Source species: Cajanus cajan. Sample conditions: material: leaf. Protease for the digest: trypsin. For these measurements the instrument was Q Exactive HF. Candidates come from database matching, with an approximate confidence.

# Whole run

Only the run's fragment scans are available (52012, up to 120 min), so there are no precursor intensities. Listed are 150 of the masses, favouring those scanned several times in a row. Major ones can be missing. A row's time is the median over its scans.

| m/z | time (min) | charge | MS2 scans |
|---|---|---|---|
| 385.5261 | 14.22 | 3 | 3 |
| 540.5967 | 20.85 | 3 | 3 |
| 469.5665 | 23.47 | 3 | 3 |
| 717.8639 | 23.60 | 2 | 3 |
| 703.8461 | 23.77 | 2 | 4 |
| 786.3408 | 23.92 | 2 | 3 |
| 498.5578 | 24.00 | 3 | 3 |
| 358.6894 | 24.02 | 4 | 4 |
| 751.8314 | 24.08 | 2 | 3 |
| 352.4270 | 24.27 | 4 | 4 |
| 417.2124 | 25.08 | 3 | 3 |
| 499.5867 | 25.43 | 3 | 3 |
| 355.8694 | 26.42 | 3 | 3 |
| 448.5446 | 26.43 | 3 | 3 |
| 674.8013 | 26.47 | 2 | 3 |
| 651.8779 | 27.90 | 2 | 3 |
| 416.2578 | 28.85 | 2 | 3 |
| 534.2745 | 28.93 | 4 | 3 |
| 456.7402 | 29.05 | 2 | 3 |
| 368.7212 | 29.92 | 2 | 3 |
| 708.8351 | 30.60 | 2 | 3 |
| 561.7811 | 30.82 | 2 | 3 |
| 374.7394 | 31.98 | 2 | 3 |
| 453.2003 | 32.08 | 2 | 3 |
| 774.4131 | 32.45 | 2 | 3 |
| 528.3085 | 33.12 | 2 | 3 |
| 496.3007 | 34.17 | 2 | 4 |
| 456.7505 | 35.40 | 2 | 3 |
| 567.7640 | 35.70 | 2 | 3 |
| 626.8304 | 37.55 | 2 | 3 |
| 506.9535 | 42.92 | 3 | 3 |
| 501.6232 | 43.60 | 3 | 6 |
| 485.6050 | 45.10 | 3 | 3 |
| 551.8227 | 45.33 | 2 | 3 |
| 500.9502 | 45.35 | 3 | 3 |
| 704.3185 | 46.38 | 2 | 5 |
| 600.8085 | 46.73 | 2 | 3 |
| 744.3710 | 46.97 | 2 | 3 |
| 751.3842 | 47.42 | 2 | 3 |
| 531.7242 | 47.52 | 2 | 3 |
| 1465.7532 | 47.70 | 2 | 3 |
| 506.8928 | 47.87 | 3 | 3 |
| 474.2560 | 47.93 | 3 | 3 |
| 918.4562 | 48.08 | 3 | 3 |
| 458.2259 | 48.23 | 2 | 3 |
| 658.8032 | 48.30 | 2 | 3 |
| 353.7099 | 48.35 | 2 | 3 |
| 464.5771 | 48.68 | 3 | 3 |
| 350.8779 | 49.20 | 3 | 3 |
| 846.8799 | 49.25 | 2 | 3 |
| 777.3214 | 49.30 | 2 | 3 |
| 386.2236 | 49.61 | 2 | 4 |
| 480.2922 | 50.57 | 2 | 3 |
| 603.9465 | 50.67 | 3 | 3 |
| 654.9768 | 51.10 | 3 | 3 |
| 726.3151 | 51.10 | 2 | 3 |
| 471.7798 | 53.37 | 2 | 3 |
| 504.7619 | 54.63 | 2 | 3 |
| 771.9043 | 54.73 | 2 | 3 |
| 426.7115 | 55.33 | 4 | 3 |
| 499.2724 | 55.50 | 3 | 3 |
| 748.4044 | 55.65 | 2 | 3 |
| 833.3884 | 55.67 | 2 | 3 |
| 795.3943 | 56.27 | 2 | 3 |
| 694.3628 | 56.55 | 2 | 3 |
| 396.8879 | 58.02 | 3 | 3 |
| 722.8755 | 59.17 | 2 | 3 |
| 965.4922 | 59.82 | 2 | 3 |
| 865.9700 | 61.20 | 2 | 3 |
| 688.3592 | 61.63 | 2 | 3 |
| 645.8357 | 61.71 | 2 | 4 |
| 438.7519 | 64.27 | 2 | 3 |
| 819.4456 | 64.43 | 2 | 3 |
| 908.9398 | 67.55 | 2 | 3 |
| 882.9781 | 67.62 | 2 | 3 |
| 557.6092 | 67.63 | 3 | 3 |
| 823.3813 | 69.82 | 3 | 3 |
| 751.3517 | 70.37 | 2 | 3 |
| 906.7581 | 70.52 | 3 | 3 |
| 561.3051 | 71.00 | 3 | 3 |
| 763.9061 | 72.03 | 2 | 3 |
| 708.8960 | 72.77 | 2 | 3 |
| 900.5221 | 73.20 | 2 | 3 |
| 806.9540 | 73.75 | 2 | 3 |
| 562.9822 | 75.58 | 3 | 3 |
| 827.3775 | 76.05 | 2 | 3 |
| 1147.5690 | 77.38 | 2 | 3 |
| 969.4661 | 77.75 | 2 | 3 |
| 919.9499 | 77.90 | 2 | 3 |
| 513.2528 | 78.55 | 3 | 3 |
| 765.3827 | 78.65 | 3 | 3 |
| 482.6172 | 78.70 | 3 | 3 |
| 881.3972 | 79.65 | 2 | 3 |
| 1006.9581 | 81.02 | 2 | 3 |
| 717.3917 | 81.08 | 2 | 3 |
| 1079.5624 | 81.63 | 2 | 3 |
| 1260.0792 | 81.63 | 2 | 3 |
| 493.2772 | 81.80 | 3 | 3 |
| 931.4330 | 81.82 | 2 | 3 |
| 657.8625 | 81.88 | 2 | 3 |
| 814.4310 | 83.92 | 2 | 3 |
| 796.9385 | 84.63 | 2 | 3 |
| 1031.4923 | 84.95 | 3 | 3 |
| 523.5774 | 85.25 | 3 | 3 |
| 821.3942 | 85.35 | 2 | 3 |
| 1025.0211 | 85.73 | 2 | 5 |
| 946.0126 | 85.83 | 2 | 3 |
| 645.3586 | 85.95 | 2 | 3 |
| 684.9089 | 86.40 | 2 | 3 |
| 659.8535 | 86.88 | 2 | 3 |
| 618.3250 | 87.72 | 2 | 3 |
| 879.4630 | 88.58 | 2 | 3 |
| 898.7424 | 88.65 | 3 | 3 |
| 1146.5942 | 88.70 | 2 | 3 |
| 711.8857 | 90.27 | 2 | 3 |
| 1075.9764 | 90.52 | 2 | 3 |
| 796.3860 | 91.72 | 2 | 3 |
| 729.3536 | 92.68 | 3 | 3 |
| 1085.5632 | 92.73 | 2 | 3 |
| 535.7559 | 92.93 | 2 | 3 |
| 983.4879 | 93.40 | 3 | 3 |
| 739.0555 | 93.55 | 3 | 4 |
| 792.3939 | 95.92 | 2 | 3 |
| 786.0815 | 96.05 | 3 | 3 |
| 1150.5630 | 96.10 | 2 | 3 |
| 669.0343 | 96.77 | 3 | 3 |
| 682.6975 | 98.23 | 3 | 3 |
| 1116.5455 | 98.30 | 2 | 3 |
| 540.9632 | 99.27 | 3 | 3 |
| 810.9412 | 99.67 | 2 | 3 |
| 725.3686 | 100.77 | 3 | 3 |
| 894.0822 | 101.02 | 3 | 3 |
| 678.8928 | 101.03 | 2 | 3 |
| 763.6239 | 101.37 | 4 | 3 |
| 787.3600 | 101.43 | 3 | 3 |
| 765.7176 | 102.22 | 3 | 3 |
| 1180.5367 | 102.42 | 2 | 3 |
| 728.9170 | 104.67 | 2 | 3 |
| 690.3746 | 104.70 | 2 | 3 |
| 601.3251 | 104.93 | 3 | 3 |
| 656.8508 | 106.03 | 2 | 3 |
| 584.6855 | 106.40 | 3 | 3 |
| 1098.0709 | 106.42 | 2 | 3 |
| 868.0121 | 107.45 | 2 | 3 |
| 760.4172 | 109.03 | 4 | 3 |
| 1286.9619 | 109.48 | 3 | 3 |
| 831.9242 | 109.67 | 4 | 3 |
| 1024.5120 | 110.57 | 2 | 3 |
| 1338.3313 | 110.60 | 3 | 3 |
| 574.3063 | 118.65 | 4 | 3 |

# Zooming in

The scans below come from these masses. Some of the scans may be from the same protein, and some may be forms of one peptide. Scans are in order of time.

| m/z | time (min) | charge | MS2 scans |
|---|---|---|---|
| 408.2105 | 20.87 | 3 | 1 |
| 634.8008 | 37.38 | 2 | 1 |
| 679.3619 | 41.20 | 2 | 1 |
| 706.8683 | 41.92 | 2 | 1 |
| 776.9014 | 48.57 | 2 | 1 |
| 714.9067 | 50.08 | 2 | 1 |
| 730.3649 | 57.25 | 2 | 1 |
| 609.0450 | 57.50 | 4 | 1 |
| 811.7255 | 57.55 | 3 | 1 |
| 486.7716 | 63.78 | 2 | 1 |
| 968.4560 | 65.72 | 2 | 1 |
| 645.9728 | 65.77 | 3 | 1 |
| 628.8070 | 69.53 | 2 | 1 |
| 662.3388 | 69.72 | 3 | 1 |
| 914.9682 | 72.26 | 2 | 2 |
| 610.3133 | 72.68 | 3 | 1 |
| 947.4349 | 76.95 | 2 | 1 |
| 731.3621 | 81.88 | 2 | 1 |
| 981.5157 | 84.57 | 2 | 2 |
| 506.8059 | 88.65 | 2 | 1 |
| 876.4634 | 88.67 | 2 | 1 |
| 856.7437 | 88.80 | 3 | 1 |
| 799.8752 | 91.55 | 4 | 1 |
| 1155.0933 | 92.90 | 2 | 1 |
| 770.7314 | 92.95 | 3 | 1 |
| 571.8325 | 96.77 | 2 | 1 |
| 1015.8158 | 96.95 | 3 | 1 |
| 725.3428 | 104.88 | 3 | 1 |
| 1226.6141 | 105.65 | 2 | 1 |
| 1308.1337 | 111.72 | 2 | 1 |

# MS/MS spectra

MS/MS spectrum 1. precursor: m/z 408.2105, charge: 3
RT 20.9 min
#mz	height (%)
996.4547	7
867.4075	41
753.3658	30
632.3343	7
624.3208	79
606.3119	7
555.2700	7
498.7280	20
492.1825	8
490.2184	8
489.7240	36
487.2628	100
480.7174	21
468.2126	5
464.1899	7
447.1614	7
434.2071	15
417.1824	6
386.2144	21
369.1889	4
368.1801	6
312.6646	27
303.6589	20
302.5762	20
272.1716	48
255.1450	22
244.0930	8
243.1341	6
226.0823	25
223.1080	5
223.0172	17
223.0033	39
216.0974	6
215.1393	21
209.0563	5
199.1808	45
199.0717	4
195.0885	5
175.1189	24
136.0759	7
Putative peptide: IIENEHTNPR (prob. 99%)
From: Phospholipase D (KK1_000207, A0A151SH51)
Interpreted peaks: y1 175.1189 | a2 199.1808 | internal IE-28 215.1393 | internal TN 216.0974 | internal EN-18 226.0823 | internal IE 243.1341 | internal EN 244.0930 | y2-17 255.1450 | y2 272.1716 | y5-18^2+ 303.6589 | y5^2+ 312.6646 | y6-18^2+ 368.1801 | y3-17 369.1889 | y3 386.2144 | y7^2+ 434.2071 | y4 487.2628 | y8-18^2+ 489.7240 | y8-17^2+ 490.2184 | y8^2+ 498.7280 | y9^2+ 555.2700 | y5-18 606.3119 | y5 624.3208 | y6 753.3658 | y7 867.4075 | y8 996.4547

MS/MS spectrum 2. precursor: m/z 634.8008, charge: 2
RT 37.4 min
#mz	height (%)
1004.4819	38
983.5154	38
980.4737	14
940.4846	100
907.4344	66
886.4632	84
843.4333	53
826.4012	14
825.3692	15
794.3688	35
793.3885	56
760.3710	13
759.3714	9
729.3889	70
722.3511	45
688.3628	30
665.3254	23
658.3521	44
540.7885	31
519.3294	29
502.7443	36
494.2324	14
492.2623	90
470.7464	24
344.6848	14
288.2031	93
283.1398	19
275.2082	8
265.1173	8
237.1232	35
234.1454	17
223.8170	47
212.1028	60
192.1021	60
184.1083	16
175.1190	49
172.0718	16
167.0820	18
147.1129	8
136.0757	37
Putative peptide: YTPNAGTM[+15.9949]ELR (prob. 99%)
From: Bifunctional aspartate aminotransferase and glutamate/aspartate-prephenate aminotransferase (KK1_033237, A0A151RRR1)
Interpreted peaks: imm. Y 136.0757 | y1 175.1190 | a2 237.1232 | b2 265.1173 | internal PNA 283.1398 | y2 288.2031 | y9-64^2+ 470.7464 | y9-17^2+ 494.2324 | y9^2+ 502.7443 | y6-64 658.3521 | y5 665.3254 | y6 722.3511 | y7-64 729.3889 | y7 793.3885 | y8-64 843.4333 | y8 907.4344 | y9-64 940.4846 | y9 1004.4819

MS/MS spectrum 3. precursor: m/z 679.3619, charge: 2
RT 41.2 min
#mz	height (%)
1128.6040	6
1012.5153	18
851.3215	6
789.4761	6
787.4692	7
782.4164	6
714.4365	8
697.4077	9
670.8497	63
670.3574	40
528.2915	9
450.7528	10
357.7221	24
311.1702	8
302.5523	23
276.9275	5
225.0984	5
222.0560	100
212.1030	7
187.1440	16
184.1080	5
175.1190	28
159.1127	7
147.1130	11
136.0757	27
Putative peptide: none found

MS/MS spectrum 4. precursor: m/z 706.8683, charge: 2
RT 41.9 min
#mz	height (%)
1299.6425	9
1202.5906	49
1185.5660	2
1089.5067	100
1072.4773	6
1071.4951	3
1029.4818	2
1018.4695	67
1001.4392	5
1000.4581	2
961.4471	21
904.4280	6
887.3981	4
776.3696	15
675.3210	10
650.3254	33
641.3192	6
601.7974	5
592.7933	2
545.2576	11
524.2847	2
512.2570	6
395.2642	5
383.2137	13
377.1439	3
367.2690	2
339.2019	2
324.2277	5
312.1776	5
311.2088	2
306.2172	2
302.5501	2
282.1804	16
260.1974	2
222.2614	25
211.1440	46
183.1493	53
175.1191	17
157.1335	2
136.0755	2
Putative peptide: IPLAGGQTYEAHR (prob. 99%)
From: Phospholipase D (KK1_000207, A0A151SH51)
Interpreted peaks: imm. Y 136.0755 | y1 175.1191 | a2 183.1493 | b2 211.1440 | internal PLA 282.1804 | b3-18 306.2172 | y2 312.1776 | b3 324.2277 | internal PLAG 339.2019 | a4 367.2690 | y3 383.2137 | b4 395.2642 | y4 512.2570 | internal PLAGGQ 524.2847 | y10^2+ 545.2576 | y11-18^2+ 592.7933 | y11^2+ 601.7974 | y12-18^2+ 641.3192 | y12^2+ 650.3254 | y5 675.3210 | y6 776.3696 | y7-17 887.3981 | y7 904.4280 | y8 961.4471 | y9-18 1000.4581 | y9-17 1001.4392 | y9 1018.4695 | y10-18 1071.4951 | y10-17 1072.4773 | y10 1089.5067 | y11-17 1185.5660 | y11 1202.5906 | y12 1299.6425

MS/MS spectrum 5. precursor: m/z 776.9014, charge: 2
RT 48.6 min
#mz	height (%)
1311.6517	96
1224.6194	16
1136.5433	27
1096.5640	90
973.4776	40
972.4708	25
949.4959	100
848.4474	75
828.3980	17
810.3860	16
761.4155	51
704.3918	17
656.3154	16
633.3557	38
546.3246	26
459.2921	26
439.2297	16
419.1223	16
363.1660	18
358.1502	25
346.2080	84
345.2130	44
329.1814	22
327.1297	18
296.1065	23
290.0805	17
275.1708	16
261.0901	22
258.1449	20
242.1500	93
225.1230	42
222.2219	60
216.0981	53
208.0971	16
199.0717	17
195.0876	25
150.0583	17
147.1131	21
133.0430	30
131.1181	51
Putative peptide: IQSQFTSGASSIAQK (prob. 99%)
From: Bifunctional aspartate aminotransferase and glutamate/aspartate-prephenate aminotransferase (KK1_033237, A0A151RRR1)
Interpreted peaks: y1 147.1131 | internal QS 216.0981 | b2-17 225.1230 | b2 242.1500 | y2-17 258.1449 | y2 275.1708 | b3 329.1814 | y3 346.2080 | internal SQF 363.1660 | b4-18 439.2297 | y4 459.2921 | y5 546.3246 | y6 633.3557 | y7 704.3918 | y8 761.4155 | y9 848.4474 | y10 949.4959 | y11 1096.5640 | y12 1224.6194 | y13 1311.6517

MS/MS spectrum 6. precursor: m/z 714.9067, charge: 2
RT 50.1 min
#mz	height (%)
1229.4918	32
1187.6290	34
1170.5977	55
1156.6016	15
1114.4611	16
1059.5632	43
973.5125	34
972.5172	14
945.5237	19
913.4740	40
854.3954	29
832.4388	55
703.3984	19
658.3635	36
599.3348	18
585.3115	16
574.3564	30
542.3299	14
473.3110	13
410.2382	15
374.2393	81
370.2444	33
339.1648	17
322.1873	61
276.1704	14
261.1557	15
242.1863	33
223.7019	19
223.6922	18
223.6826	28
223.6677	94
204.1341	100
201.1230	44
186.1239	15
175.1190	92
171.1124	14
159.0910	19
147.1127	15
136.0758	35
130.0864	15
Putative peptide: LKQNLEETVGIGK (prob. 99%)
From: Phospholipase D (KK1_000207, A0A151SH51)
Interpreted peaks: y1-17 130.0864 | y1 147.1127 | internal GI 171.1124 | y2-18 186.1239 | internal TV 201.1230 | y2 204.1341 | b2 242.1863 | b3 370.2444 | y4 374.2393 | y5 473.3110 | y6 574.3564 | y11-18^2+ 585.3115 | y12^2+ 658.3635 | y7 703.3984 | y8 832.4388 | y9 945.5237 | y10 1059.5632 | y11-17 1170.5977 | y11 1187.6290

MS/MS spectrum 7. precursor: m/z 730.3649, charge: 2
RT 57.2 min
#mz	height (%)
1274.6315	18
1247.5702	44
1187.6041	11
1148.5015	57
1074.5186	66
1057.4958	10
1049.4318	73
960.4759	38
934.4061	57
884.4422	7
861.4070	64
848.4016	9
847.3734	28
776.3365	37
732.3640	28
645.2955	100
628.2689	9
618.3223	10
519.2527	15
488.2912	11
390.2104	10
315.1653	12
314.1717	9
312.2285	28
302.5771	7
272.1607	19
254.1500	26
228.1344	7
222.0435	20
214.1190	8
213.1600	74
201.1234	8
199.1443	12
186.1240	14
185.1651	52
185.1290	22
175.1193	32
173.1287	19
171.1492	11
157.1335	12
Putative peptide: IVVVDSAMPGGGSDR (prob. 99%)
From: Phospholipase D (KK1_000207, A0A151SH51)
Interpreted peaks: internal VV-28 171.1492 | y1 175.1193 | a2 185.1651 | internal VV 199.1443 | b2 213.1600 | b3 312.2285 | internal VVD 314.1717 | y7-17 628.2689 | y7 645.2955 | y8 776.3365 | y9 847.3734 | y10 934.4061 | y11 1049.4318 | y12 1148.5015 | y13 1247.5702

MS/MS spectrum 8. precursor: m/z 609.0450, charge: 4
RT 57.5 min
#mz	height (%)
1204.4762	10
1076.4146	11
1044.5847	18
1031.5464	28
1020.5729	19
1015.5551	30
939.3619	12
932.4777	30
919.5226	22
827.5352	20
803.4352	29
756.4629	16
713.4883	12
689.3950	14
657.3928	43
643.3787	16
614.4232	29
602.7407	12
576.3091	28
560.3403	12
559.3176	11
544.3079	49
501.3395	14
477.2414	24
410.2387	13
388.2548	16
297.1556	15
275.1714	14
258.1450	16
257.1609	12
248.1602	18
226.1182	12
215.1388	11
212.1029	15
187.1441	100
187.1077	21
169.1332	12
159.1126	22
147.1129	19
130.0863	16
Putative peptide: TLDTAHHDDFHQPNFPGAAITK (prob. 90%)
From: Phospholipase D (KK1_000207, A0A151SH51)
Interpreted peaks: y1-17 130.0863 | y1 147.1129 | a2 187.1441 | b2 215.1388 | internal PGA 226.1182 | y2 248.1602 | internal PGAA 297.1556 | internal PGAAI 410.2387 | y6 560.3403 | y7 657.3928 | y10 1015.5551
Probable second peptide in the scan: VPTYLVPATQK (2+, m/z 608.85): y2 275.1714 | y5 544.3079 | y6 643.3787 | y7 756.4629 | y8 919.5226 | y9 1020.5729

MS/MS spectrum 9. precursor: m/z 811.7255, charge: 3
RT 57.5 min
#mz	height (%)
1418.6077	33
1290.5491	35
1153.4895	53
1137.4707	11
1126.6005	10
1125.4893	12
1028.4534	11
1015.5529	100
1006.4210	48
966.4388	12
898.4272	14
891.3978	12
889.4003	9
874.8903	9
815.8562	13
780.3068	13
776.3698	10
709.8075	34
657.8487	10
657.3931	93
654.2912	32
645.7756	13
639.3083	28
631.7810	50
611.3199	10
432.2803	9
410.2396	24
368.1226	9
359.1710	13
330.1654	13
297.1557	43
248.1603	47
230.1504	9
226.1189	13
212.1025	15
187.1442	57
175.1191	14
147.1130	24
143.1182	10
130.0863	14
Same neutral mass as scan 8, in a different charge state and at about the same time. Shared peaks include that scan's y1, y2, y7 and y10.
Putative peptide: TLDTAHHDDFHQPNFPGAAITK (prob. 99%)
From: Phospholipase D (KK1_000207, A0A151SH51)
Interpreted peaks: y1-17 130.0863 | y1 147.1130 | a2 187.1442 | internal PN 212.1025 | internal QP 226.1189 | y2-18 230.1504 | y2 248.1603 | internal PGAA 297.1557 | b3 330.1654 | internal PNF 359.1710 | internal HDD 368.1226 | internal PGAAI 410.2396 | y4 432.2803 | b6 639.3083 | b11^2+ 645.7756 | y7 657.3931 | b12^2+ 709.8075 | b7 776.3698 | b8 891.3978 | b9 1006.4210 | y10 1015.5529 | b19-17^2+ 1028.4534 | a10 1125.4893 | b10 1153.4895 | b11 1290.5491 | b12 1418.6077

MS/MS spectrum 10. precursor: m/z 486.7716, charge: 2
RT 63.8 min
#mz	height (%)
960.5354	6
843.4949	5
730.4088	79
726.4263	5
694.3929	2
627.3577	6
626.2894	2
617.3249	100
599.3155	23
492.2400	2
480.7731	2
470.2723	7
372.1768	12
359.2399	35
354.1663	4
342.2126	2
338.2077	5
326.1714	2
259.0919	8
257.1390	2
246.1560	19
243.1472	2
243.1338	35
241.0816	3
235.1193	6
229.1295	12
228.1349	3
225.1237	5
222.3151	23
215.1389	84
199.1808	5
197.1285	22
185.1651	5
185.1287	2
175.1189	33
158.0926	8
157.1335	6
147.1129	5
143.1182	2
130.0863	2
Putative peptide: ELLEEIAR (prob. 99%)
From: Bifunctional aspartate aminotransferase and glutamate/aspartate-prephenate aminotransferase (KK1_033237, A0A151RRR1)
Interpreted peaks: internal IA-28 157.1335 | y1-17 158.0926 | y1 175.1189 | internal IA 185.1287 | a2 215.1389 | b2-18 225.1237 | y2-17 229.1295 | internal EE-18 241.0816 | b2 243.1338 | y2 246.1560 | internal EE 259.0919 | b3-18 338.2077 | y3-17 342.2126 | internal LEE-18 354.1663 | y3 359.2399 | internal LEE 372.1768 | y4-18 470.2723 | y5-18 599.3155 | y5 617.3249 | y6 730.4088 | y7 843.4949

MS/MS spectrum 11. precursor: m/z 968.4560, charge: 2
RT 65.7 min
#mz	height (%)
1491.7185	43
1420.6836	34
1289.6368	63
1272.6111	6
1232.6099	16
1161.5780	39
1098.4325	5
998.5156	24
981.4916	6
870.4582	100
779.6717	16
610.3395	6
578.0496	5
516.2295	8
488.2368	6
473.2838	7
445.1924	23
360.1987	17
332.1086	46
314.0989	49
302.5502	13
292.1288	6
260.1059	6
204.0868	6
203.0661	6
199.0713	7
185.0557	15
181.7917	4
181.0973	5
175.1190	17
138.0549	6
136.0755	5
Putative peptide: DSEIAMGAYQPYHLANR (prob. 99%)
From: Phospholipase D (KK1_000207, A0A151SH51)
Interpreted peaks: imm. Y 136.0755 | y1 175.1190 | b2-18 185.0557 | b2 203.0661 | internal AMG 260.1059 | internal YQ 292.1288 | b3-18 314.0989 | b3 332.1086 | y3 360.1987 | b4 445.1924 | y4 473.2838 | a5 488.2368 | b5 516.2295 | y5 610.3395 | y7 870.4582 | y8-17 981.4916 | y8 998.5156 | y9 1161.5780 | y10 1232.6099 | y11-17 1272.6111 | y11 1289.6368 | y12 1420.6836 | y13 1491.7185

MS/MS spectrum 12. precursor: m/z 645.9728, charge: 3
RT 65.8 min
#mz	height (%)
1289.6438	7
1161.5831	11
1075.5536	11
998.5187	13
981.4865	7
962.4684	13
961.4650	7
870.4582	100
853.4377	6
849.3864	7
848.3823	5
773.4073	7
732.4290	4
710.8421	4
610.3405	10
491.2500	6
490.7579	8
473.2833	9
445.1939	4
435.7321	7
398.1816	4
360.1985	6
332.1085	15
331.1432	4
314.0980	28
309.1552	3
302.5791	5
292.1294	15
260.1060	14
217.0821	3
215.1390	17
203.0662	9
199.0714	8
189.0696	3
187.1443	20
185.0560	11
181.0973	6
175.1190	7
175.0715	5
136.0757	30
Same neutral mass as scan 11, in a different charge state and at about the same time. Recurring here: scan 11's y1, y3, y4, y5, y7, y8, y9 and y11.
Putative peptide: DSEIAMGAYQPYHLANR (prob. 99%)
From: Phospholipase D (KK1_000207, A0A151SH51)
Interpreted peaks: imm. Y 136.0757 | a2 175.0715 | y1 175.1190 | b2-18 185.0560 | internal MG 189.0696 | internal SE-18 199.0714 | b2 203.0662 | internal SE 217.0821 | internal AMG 260.1060 | internal YQ 292.1294 | b3-18 314.0980 | internal AMGA 331.1432 | b3 332.1085 | y3 360.1985 | internal PYH 398.1816 | y7^2+ 435.7321 | b4 445.1939 | y4 473.2833 | y8-17^2+ 491.2500 | y5 610.3405 | y12^2+ 710.8421 | y6 773.4073 | y7-17 853.4377 | y7 870.4582 | y8-17 981.4865 | y8 998.5187 | y9 1161.5831 | y11 1289.6438

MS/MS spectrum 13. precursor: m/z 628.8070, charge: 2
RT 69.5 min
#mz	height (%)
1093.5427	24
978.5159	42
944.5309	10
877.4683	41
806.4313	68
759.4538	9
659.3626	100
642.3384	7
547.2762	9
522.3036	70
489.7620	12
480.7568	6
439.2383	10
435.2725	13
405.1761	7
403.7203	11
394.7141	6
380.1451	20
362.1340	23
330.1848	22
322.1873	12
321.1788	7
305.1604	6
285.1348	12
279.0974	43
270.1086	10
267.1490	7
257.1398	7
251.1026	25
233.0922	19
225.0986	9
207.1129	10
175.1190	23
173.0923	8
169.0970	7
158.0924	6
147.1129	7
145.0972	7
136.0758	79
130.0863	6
Putative peptide: YDTAFHSLFR (prob. 99%)
From: Phospholipase D (KK1_000207, A0A151SH51)
Interpreted peaks: imm. Y 136.0758 | internal TA-28 145.0972 | y1-17 158.0924 | internal TA 173.0923 | y1 175.1190 | internal HS 225.0986 | a2 251.1026 | internal FH-28 257.1398 | b2 279.0974 | internal FH 285.1348 | y2-17 305.1604 | y5-18^2+ 321.1788 | y2 322.1873 | y5^2+ 330.1848 | b3-18 362.1340 | b3 380.1451 | y6-18^2+ 394.7141 | y6^2+ 403.7203 | y3 435.2725 | y7^2+ 439.2383 | y8-18^2+ 480.7568 | y8^2+ 489.7620 | y4 522.3036 | y9^2+ 547.2762 | y5-17 642.3384 | y5 659.3626 | y6 806.4313 | y7 877.4683 | y8 978.5159 | y9 1093.5427

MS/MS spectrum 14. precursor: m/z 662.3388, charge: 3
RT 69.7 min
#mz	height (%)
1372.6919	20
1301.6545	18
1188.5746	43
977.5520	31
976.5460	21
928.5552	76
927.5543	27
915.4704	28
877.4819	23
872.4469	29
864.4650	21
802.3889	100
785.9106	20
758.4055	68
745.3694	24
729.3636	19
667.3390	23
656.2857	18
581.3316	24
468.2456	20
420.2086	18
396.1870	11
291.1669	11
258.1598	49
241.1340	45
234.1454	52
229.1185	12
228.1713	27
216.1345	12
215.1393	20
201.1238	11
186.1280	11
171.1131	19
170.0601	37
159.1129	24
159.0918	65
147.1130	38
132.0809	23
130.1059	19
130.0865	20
Putative peptide: WVEILDNDKNPIQEGSK (prob. 99%)
From: Phospholipase D (KK1_000207, A0A151SH51)
Interpreted peaks: y1-17 130.0865 | y1 147.1130 | imm. W 159.0918 | y2-18 216.1345 | y2 234.1454 | a2 258.1598 | y3 291.1669 | y4 420.2086 | internal PIQE 468.2456 | y13^2+ 729.3636 | y7 758.4055 | y14^2+ 785.9106 | y8 872.4469

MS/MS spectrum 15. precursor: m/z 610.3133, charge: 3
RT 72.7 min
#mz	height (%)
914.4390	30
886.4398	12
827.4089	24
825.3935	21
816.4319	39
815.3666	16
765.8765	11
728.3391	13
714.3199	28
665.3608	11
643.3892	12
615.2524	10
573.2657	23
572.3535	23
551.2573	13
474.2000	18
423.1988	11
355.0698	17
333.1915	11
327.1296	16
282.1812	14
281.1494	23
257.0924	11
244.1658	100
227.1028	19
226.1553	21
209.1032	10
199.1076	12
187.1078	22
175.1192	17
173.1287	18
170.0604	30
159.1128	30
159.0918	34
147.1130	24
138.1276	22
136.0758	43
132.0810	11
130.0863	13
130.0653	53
Putative peptide: VSLYQDAHVPDNFVPK (prob. 90%)
From: Phospholipase D (KK1_000207, A0A151SH51)
Interpreted peaks: y1-17 130.0863 | imm. Y 136.0758 | y1 147.1130 | a2 159.1128 | b2 187.1078 | y2-18 226.1553 | y2 244.1658 | b3-18 282.1812 | internal PDN 327.1296 | internal DAHV 423.1988 | internal PDNF 474.2000 | internal PDNFV 573.2657 | y7 816.4319 | a8 886.4398 | b8 914.4390

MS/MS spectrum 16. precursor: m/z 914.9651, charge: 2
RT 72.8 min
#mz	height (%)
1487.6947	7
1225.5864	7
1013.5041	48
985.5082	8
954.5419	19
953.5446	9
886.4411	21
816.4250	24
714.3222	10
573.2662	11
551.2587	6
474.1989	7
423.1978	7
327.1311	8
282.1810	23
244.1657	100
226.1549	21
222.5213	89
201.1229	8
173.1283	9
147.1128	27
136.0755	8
Same neutral mass as scan 15, at another charge and at about the same time. Shared peaks include that scan's y1, y2 and y7.
Putative peptide: VSLYQDAHVPDNFVPK (prob. 90%)
From: Phospholipase D (KK1_000207, A0A151SH51)
Interpreted peaks: imm. Y 136.0755 | y1 147.1128 | internal SL-28 173.1283 | internal SL 201.1229 | y2-18 226.1549 | y2 244.1657 | b3-18 282.1810 | internal PDN 327.1311 | internal DAHV 423.1978 | internal PDNF 474.1989 | internal PDNFV 573.2662 | y7 816.4250 | a9 985.5082 | b9 1013.5041 | b11 1225.5864

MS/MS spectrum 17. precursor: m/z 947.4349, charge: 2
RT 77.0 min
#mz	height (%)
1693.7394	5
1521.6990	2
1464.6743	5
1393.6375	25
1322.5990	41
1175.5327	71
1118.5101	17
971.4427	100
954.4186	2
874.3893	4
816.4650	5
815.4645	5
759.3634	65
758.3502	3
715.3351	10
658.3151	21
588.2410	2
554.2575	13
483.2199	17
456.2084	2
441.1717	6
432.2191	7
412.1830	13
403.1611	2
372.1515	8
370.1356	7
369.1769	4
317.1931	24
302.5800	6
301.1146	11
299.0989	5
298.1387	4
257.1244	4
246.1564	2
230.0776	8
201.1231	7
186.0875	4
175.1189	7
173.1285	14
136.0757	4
Putative peptide: SIDGGAAFGFPDTPEDAAR (prob. 99%)
From: Phospholipase D (KK1_000207, A0A151SH51)
Interpreted peaks: a2 173.1285 | y1 175.1189 | internal GGA 186.0875 | b2 201.1231 | internal DGG 230.0776 | y2 246.1564 | internal GGAA 257.1244 | b3-18 298.1387 | internal DGGA 301.1146 | y3 317.1931 | b5-18 412.1830 | y4 432.2191 | b6-18 483.2199 | b7-18 554.2575 | y6 658.3151 | b9-18 758.3502 | y7 759.3634 | y8 874.3893 | y9-17 954.4186 | y9 971.4427 | y10 1118.5101 | y11 1175.5327 | y12 1322.5990 | y13 1393.6375 | y14 1464.6743 | y15 1521.6990 | y17 1693.7394

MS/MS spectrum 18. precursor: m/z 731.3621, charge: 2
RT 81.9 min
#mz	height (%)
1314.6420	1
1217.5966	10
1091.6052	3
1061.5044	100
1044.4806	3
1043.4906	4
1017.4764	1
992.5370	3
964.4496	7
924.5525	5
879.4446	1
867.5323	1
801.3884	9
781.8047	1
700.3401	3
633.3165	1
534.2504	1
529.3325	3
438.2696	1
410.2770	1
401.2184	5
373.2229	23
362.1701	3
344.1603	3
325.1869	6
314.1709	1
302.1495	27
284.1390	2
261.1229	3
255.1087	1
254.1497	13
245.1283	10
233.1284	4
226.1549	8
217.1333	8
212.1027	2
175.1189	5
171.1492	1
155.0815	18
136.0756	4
Putative peptide: FPGVPYTFYSQR (prob. 99%)
From: Phospholipase D (KK1_000207, A0A151SH51)
Interpreted peaks: imm. Y 136.0756 | internal PG 155.0815 | y1 175.1189 | a2 217.1333 | internal PY-28 233.1284 | b2 245.1283 | internal PGV 254.1497 | internal PY 261.1229 | b3-18 284.1390 | b3 302.1495 | internal PYT-18 344.1603 | internal PYT 362.1701 | a4 373.2229 | b4 401.2184 | y5 700.3401 | y6 801.3884 | y7 964.4496 | y8-18 1043.4906 | y8-17 1044.4806 | y8 1061.5044 | y10 1217.5966 | y11 1314.6420
Probable second peptide in the scan: GNTVVLFVVSANDK (2+, m/z 731.90): y5 534.2504 | y6 633.3165 | y9 992.5370 | y10 1091.6052

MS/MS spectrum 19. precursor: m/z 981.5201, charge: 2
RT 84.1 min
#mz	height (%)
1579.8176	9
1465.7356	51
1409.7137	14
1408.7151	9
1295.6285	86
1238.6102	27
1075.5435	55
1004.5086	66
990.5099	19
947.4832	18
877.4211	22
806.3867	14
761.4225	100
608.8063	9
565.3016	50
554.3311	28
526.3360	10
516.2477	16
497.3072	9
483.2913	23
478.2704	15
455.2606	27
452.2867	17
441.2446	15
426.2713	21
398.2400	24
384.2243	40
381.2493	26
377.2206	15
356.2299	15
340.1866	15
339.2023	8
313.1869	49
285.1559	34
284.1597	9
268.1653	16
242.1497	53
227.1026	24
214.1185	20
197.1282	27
Putative peptide: AAVAALGLGYAGGEPVSTMVK (prob. 99%)
From: Bifunctional aspartate aminotransferase and glutamate/aspartate-prephenate aminotransferase (KK1_033237, A0A151RRR1)
Interpreted peaks: internal PV 197.1282 | internal EP 227.1026 | b3 242.1497 | internal PVS 284.1597 | b4 313.1869 | a5 356.2299 | y3 377.2206 | b5 384.2243 | y4 478.2704 | b6 497.3072 | internal PVSTM 516.2477 | a7 526.3360 | b7 554.3311 | y5 565.3016 | y7 761.4225 | y9 947.4832 | y10 1004.5086 | y11 1075.5435 | y12 1238.6102 | y13 1295.6285 | y14 1408.7151 | y14 iso1 1409.7137 | y15 1465.7356

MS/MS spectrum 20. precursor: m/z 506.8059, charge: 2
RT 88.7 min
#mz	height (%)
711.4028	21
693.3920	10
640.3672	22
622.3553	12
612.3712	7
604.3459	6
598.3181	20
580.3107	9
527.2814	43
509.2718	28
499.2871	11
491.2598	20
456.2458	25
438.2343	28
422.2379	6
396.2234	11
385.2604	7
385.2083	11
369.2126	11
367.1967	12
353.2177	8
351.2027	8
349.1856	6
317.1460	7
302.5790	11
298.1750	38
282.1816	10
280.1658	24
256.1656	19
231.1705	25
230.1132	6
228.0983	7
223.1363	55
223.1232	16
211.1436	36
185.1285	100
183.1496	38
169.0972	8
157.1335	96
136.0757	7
Putative peptide: ALAPLSSAALV (prob. 90%)
From: Bifunctional aspartate aminotransferase and glutamate/aspartate-prephenate aminotransferase (KK1_033237, A0A151RRR1)
Interpreted peaks: a2 157.1335 | b2 185.1285 | internal SAA 230.1132 | y2 231.1705 | b3 256.1656 | internal PLS-18 280.1658 | internal LAP 282.1816 | internal PLS 298.1750 | internal SSAA 317.1460 | b4 353.2177 | internal APLS 369.2126 | internal PLSS 385.2083 | internal PLSSA 456.2458 | internal PLSSAA 527.2814 | a7 612.3712 | b7-18 622.3553 | b7 640.3672 | b8-18 693.3920 | b8 711.4028

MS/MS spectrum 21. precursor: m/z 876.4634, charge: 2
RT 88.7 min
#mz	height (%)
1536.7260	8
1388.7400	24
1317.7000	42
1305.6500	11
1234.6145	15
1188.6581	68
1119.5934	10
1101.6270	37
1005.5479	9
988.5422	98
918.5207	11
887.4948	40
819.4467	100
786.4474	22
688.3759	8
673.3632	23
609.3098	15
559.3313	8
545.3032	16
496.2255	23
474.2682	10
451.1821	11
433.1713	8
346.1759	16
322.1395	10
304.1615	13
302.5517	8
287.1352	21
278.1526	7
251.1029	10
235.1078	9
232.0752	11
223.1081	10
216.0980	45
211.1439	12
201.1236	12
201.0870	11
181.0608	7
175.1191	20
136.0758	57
Putative peptide: ISYAESLTTLQAAVER (prob. 99%)
From: Bifunctional aspartate aminotransferase and glutamate/aspartate-prephenate aminotransferase (KK1_033237, A0A151RRR1)
Interpreted peaks: imm. Y 136.0758 | y1 175.1191 | internal AE 201.0870 | b2 201.1236 | internal SY-28 223.1081 | internal YA 235.1078 | internal SY 251.1029 | y2-17 287.1352 | y2 304.1615 | internal SYA 322.1395 | b3-18 346.1759 | internal SYAE 451.1821 | y4 474.2682 | y5 545.3032 | y6 673.3632 | y7 786.4474 | y8 887.4948 | y9 988.5422 | y10 1101.6270 | y11 1188.6581 | y12 1317.7000 | y13 1388.7400

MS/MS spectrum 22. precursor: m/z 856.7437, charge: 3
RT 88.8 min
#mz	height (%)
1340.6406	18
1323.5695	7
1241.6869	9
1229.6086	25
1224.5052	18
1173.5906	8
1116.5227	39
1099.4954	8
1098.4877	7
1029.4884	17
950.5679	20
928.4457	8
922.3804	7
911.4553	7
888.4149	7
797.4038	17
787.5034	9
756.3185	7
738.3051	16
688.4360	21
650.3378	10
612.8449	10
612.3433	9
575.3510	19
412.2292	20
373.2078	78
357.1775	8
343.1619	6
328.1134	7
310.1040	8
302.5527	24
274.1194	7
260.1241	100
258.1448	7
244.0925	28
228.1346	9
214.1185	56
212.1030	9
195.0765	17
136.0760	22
Putative peptide: NPDDGGSIVQDLQISTMFTHHQK (prob. 90%)
From: Phospholipase D (KK1_000207, A0A151SH51)
Interpreted peaks: b2-17 195.0765 | b2 212.1030 | y2-17 258.1448 | b3-17 310.1040 | internal PDD 328.1134 | internal VQD 343.1619 | internal QDL 357.1775 | y3 412.2292 | y5 650.3378 | b8-18 738.3051 | b8 756.3185 | y6 797.4038 | y7 928.4457 | y8 1029.4884 | y9-17 1099.4954 | y9 1116.5227 | y10 1229.6086 | y11-17 1340.6406

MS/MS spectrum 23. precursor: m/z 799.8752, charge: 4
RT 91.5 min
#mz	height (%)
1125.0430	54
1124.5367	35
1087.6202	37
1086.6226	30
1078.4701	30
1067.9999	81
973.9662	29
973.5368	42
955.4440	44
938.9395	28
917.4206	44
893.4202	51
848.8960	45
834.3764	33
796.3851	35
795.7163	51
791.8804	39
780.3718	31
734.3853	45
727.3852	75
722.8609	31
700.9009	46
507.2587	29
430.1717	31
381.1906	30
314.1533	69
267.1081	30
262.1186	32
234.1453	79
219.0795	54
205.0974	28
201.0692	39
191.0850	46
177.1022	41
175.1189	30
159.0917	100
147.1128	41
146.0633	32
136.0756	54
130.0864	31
Putative peptide: MSLWYEHLGMLHDSFLRPESEEC[+57.0215]ISK selected as M+2 (prob. 90%)
From: Phospholipase D (KK1_000207, A0A151SH51)
Interpreted peaks: y1-17 130.0864 | imm. Y 136.0756 | y1 147.1128 | imm. W 159.0917 | a2 191.0850 | b2-18 201.0692 | b2 219.0795 | y2 234.1453 | internal EH 267.1081 | b3-18 314.1533 | internal YEH 430.1717 | y4 507.2587 | y20^3+ 795.7163 | y14^2+ 848.8960 | y15^2+ 917.4206 | y16^2+ 973.9662 | y18^2+ 1067.9999 | y9 1078.4701 | y19^2+ 1124.5367 | y19^2+ iso1 1125.0430

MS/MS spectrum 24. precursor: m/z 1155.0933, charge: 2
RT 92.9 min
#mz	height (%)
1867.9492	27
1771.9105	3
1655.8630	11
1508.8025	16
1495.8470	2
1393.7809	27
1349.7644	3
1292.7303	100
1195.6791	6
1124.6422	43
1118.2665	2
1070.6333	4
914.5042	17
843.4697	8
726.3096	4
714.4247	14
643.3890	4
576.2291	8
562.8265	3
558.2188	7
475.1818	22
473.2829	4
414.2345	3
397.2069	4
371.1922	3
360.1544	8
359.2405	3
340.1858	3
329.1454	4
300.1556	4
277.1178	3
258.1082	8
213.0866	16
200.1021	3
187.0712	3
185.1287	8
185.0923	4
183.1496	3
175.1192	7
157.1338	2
Putative peptide: LAAGEPDFDTPAPIAEAGINAIR (prob. 99%)
From: Bifunctional aspartate aminotransferase and glutamate/aspartate-prephenate aminotransferase (KK1_033237, A0A151RRR1)
Interpreted peaks: a2 157.1338 | y1 175.1192 | internal PD-28 185.0923 | b2 185.1287 | internal GE 187.0712 | internal AAG 200.1021 | internal PD 213.0866 | internal AGE 258.1082 | internal AAGE 329.1454 | y3 359.2405 | internal PDF 360.1544 | internal EAGI 371.1922 | y4 473.2829 | internal PDFD 475.1818 | y11^2+ 562.8265 | internal PDFDT 576.2291 | y6 643.3890 | y7 714.4247 | y8 843.4697 | y9 914.5042 | y11 1124.6422 | y12 1195.6791 | y13 1292.7303 | y14 1393.7809 | y15 1508.8025 | y16 1655.8630 | y18 1867.9492

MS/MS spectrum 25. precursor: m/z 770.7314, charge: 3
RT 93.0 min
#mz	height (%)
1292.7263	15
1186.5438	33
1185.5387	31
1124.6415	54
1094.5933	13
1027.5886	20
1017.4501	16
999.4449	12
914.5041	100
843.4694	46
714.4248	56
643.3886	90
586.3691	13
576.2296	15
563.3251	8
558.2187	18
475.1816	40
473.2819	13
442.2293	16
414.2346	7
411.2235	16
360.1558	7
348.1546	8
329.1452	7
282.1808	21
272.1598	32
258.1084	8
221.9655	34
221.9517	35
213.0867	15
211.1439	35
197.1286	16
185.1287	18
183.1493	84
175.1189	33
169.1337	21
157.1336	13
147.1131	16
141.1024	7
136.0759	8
Putative peptide: LAAGEPDFDTPAPIAEAGINAIR selected as M+1 (prob. 99%)
From: Bifunctional aspartate aminotransferase and glutamate/aspartate-prephenate aminotransferase (KK1_033237, A0A151RRR1)
Interpreted peaks: a2 157.1336 | y1 175.1189 | internal PI-28 183.1493 | b2 185.1287 | internal PI 211.1439 | internal PD 213.0867 | internal AGE 258.1084 | internal API 282.1808 | internal AAGE 329.1452 | internal PDF 360.1558 | internal PIAE 411.2235 | a5 414.2346 | b5 442.2293 | y4 473.2819 | internal PDFD 475.1816 | internal PDFDT 576.2296 | y5 586.3691 | y6 643.3886 | y7 714.4248 | y8 843.4694 | y9 914.5041 | b10-18 999.4449 | b10 1017.4501 | y10 1027.5886 | y11 1124.6415 | b12 1185.5387 | b12 iso1 1186.5438 | y13 1292.7263

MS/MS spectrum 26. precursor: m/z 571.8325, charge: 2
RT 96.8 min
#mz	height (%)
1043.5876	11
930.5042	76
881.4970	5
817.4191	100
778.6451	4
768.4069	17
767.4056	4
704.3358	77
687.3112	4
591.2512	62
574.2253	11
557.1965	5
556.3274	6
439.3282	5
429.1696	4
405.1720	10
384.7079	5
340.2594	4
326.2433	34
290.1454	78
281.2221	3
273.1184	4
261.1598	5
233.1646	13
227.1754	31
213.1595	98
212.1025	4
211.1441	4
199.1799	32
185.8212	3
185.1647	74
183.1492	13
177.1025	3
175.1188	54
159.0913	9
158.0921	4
Putative peptide: VLILIWDDR (prob. 99%)
From: Phospholipase D (KK1_000207, A0A151SH51)
Interpreted peaks: y1-17 158.0921 | imm. W 159.0913 | y1 175.1188 | a2 185.1647 | internal LI-28 199.1799 | b2 213.1595 | internal LI 227.1754 | y2-17 273.1184 | y2 290.1454 | b3 326.2433 | internal LIL 340.2594 | y3 405.1720 | b4 439.3282 | y4-17 574.2253 | y4 591.2512 | y5-17 687.3112 | y5 704.3358 | y6 817.4191 | y7 930.5042 | y8 1043.5876

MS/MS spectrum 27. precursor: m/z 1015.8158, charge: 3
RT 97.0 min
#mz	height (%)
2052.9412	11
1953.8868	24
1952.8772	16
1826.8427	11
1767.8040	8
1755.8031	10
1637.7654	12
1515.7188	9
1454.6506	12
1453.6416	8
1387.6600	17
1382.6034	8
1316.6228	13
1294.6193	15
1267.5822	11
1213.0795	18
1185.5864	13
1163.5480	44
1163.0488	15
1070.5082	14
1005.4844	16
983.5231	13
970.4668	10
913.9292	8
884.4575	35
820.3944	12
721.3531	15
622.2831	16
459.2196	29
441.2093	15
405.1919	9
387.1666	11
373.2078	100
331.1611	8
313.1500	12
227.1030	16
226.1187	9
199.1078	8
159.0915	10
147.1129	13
Putative peptide: none found

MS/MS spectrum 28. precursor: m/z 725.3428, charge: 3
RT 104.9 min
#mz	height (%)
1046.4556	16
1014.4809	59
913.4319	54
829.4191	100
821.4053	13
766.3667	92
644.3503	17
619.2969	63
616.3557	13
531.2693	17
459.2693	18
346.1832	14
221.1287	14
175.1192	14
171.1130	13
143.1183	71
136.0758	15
Putative peptide: GLDDDPRNYLTFFC[+57.0215]LGNR selected as M+1 (prob. 99%)
From: Phospholipase D (KK1_000207, A0A151SH51)
Interpreted peaks: imm. Y 136.0758 | a2 143.1183 | b2 171.1130 | y1 175.1192 | y3 346.1832 | y4 459.2693 | internal PRNY 531.2693 | y5 619.2969 | internal PRNYL 644.3503 | y6 766.3667 | y13^2+ 829.4191 | y7 913.4319 | y8 1014.4809 | b9 1046.4556

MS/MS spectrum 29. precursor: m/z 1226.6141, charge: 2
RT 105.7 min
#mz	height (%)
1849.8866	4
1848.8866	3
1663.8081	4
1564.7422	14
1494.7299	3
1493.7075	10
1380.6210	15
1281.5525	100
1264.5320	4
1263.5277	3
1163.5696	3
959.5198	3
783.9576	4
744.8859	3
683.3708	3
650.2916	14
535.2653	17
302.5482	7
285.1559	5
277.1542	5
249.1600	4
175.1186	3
Putative peptide: YLLDVGQVALVPGSAFGDDTC[+57.0215]VR (prob. 90%)
From: Bifunctional aspartate aminotransferase and glutamate/aspartate-prephenate aminotransferase (KK1_033237, A0A151RRR1)
Interpreted peaks: y1 175.1186 | a2 249.1600 | b2 277.1542 | internal VGQ 285.1559 | y4 535.2653 | y5 650.2916 | b9 959.5198 | y12-17 1264.5320 | y12 1281.5525 | y13 1380.6210 | y14 1493.7075 | y15 1564.7422 | y16 1663.8081 | y18 1848.8866 | y18 iso1 1849.8866

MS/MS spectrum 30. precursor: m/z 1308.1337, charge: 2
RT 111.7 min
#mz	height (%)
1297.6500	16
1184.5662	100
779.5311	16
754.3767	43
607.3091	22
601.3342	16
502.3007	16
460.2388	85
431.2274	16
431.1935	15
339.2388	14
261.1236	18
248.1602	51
Putative peptide: YPIGVASEGDVTELPGFEFFPDTK (prob. 90%)
From: Phospholipase D (KK1_000207, A0A151SH51)
Interpreted peaks: y2 248.1602 | b2 261.1236 | internal PGFE 431.1935 | b4 431.2274 | y4 460.2388 | b6 601.3342 | y5 607.3091 | y6 754.3767 | y10 1184.5662 | y11 1297.6500

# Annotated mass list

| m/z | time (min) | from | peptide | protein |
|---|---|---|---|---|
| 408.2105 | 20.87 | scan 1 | IIENEHTNPR | Phospholipase D (A0A151SH51) |
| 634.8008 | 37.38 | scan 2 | YTPNAGTM[+15.9949]ELR | Bifunctional aspartate aminotransferase and glutamate/aspartate-prephenate aminotransferase (A0A151RRR1) |
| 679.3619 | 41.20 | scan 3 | unknown | - |
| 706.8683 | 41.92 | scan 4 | IPLAGGQTYEAHR | Phospholipase D (A0A151SH51) |
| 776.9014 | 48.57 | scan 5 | IQSQFTSGASSIAQK | Bifunctional aspartate aminotransferase and glutamate/aspartate-prephenate aminotransferase (A0A151RRR1) |
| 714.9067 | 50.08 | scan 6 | LKQNLEETVGIGK | Phospholipase D (A0A151SH51) |
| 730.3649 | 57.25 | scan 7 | IVVVDSAMPGGGSDR | Phospholipase D (A0A151SH51) |
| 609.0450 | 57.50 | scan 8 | TLDTAHHDDFHQPNFPGAAITK | Phospholipase D (A0A151SH51) |
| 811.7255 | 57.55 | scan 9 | TLDTAHHDDFHQPNFPGAAITK | Phospholipase D (A0A151SH51) |
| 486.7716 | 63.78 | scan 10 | ELLEEIAR | Bifunctional aspartate aminotransferase and glutamate/aspartate-prephenate aminotransferase (A0A151RRR1) |
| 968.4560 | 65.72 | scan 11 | DSEIAMGAYQPYHLANR | Phospholipase D (A0A151SH51) |
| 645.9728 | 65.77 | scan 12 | DSEIAMGAYQPYHLANR | Phospholipase D (A0A151SH51) |
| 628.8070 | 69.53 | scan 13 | YDTAFHSLFR | Phospholipase D (A0A151SH51) |
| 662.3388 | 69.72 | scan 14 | WVEILDNDKNPIQEGSK | Phospholipase D (A0A151SH51) |
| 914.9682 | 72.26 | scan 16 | VSLYQDAHVPDNFVPK | Phospholipase D (A0A151SH51) |
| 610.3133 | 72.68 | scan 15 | VSLYQDAHVPDNFVPK | Phospholipase D (A0A151SH51) |
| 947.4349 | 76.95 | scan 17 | SIDGGAAFGFPDTPEDAAR | Phospholipase D (A0A151SH51) |
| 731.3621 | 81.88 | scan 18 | FPGVPYTFYSQR | Phospholipase D (A0A151SH51) |
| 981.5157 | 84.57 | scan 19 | AAVAALGLGYAGGEPVSTMVK | Bifunctional aspartate aminotransferase and glutamate/aspartate-prephenate aminotransferase (A0A151RRR1) |
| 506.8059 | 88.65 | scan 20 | ALAPLSSAALV | Bifunctional aspartate aminotransferase and glutamate/aspartate-prephenate aminotransferase (A0A151RRR1) |
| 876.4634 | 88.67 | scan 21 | ISYAESLTTLQAAVER | Bifunctional aspartate aminotransferase and glutamate/aspartate-prephenate aminotransferase (A0A151RRR1) |
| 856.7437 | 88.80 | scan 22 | NPDDGGSIVQDLQISTMFTHHQK | Phospholipase D (A0A151SH51) |
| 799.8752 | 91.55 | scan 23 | MSLWYEHLGMLHDSFLRPESEEC[+57.0215]ISK selected as M+2 | Phospholipase D (A0A151SH51) |
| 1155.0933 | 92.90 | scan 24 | LAAGEPDFDTPAPIAEAGINAIR | Bifunctional aspartate aminotransferase and glutamate/aspartate-prephenate aminotransferase (A0A151RRR1) |
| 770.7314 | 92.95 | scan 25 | LAAGEPDFDTPAPIAEAGINAIR selected as M+1 | Bifunctional aspartate aminotransferase and glutamate/aspartate-prephenate aminotransferase (A0A151RRR1) |
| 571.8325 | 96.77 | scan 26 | VLILIWDDR | Phospholipase D (A0A151SH51) |
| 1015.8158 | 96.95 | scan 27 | unknown | - |
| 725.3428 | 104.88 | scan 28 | GLDDDPRNYLTFFC[+57.0215]LGNR selected as M+1 | Phospholipase D (A0A151SH51) |
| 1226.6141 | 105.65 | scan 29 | YLLDVGQVALVPGSAFGDDTC[+57.0215]VR | Bifunctional aspartate aminotransferase and glutamate/aspartate-prephenate aminotransferase (A0A151RRR1) |
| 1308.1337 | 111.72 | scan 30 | YPIGVASEGDVTELPGFEFFPDTK | Phospholipase D (A0A151SH51) |

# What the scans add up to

- Scans 1, 4, 6, 7, 8, 9, 11, 12, 13, 14, 15, 16, 17, 18, 22, 23, 26, 28 and 30: 16 peptides of Phospholipase D (KK1_000207, A0A151SH51). These scans cover residues 32-44, 65-74, 124-140, 165-176, 181-209, 267-275, 311-348, 365-396, 467-485, 608-625, 687-703, 715-740 and 768-791 of its 808 residues.
- Scans 2, 5, 10, 19, 20, 21, 24, 25 and 29: 8 peptides of Bifunctional aspartate aminotransferase and glutamate/aspartate-prephenate aminotransferase (KK1_033237, A0A151RRR1). These scans cover residues 48-70, 76-86, 196-203, 275-310, 367-405 and 409-419 of its 419 residues.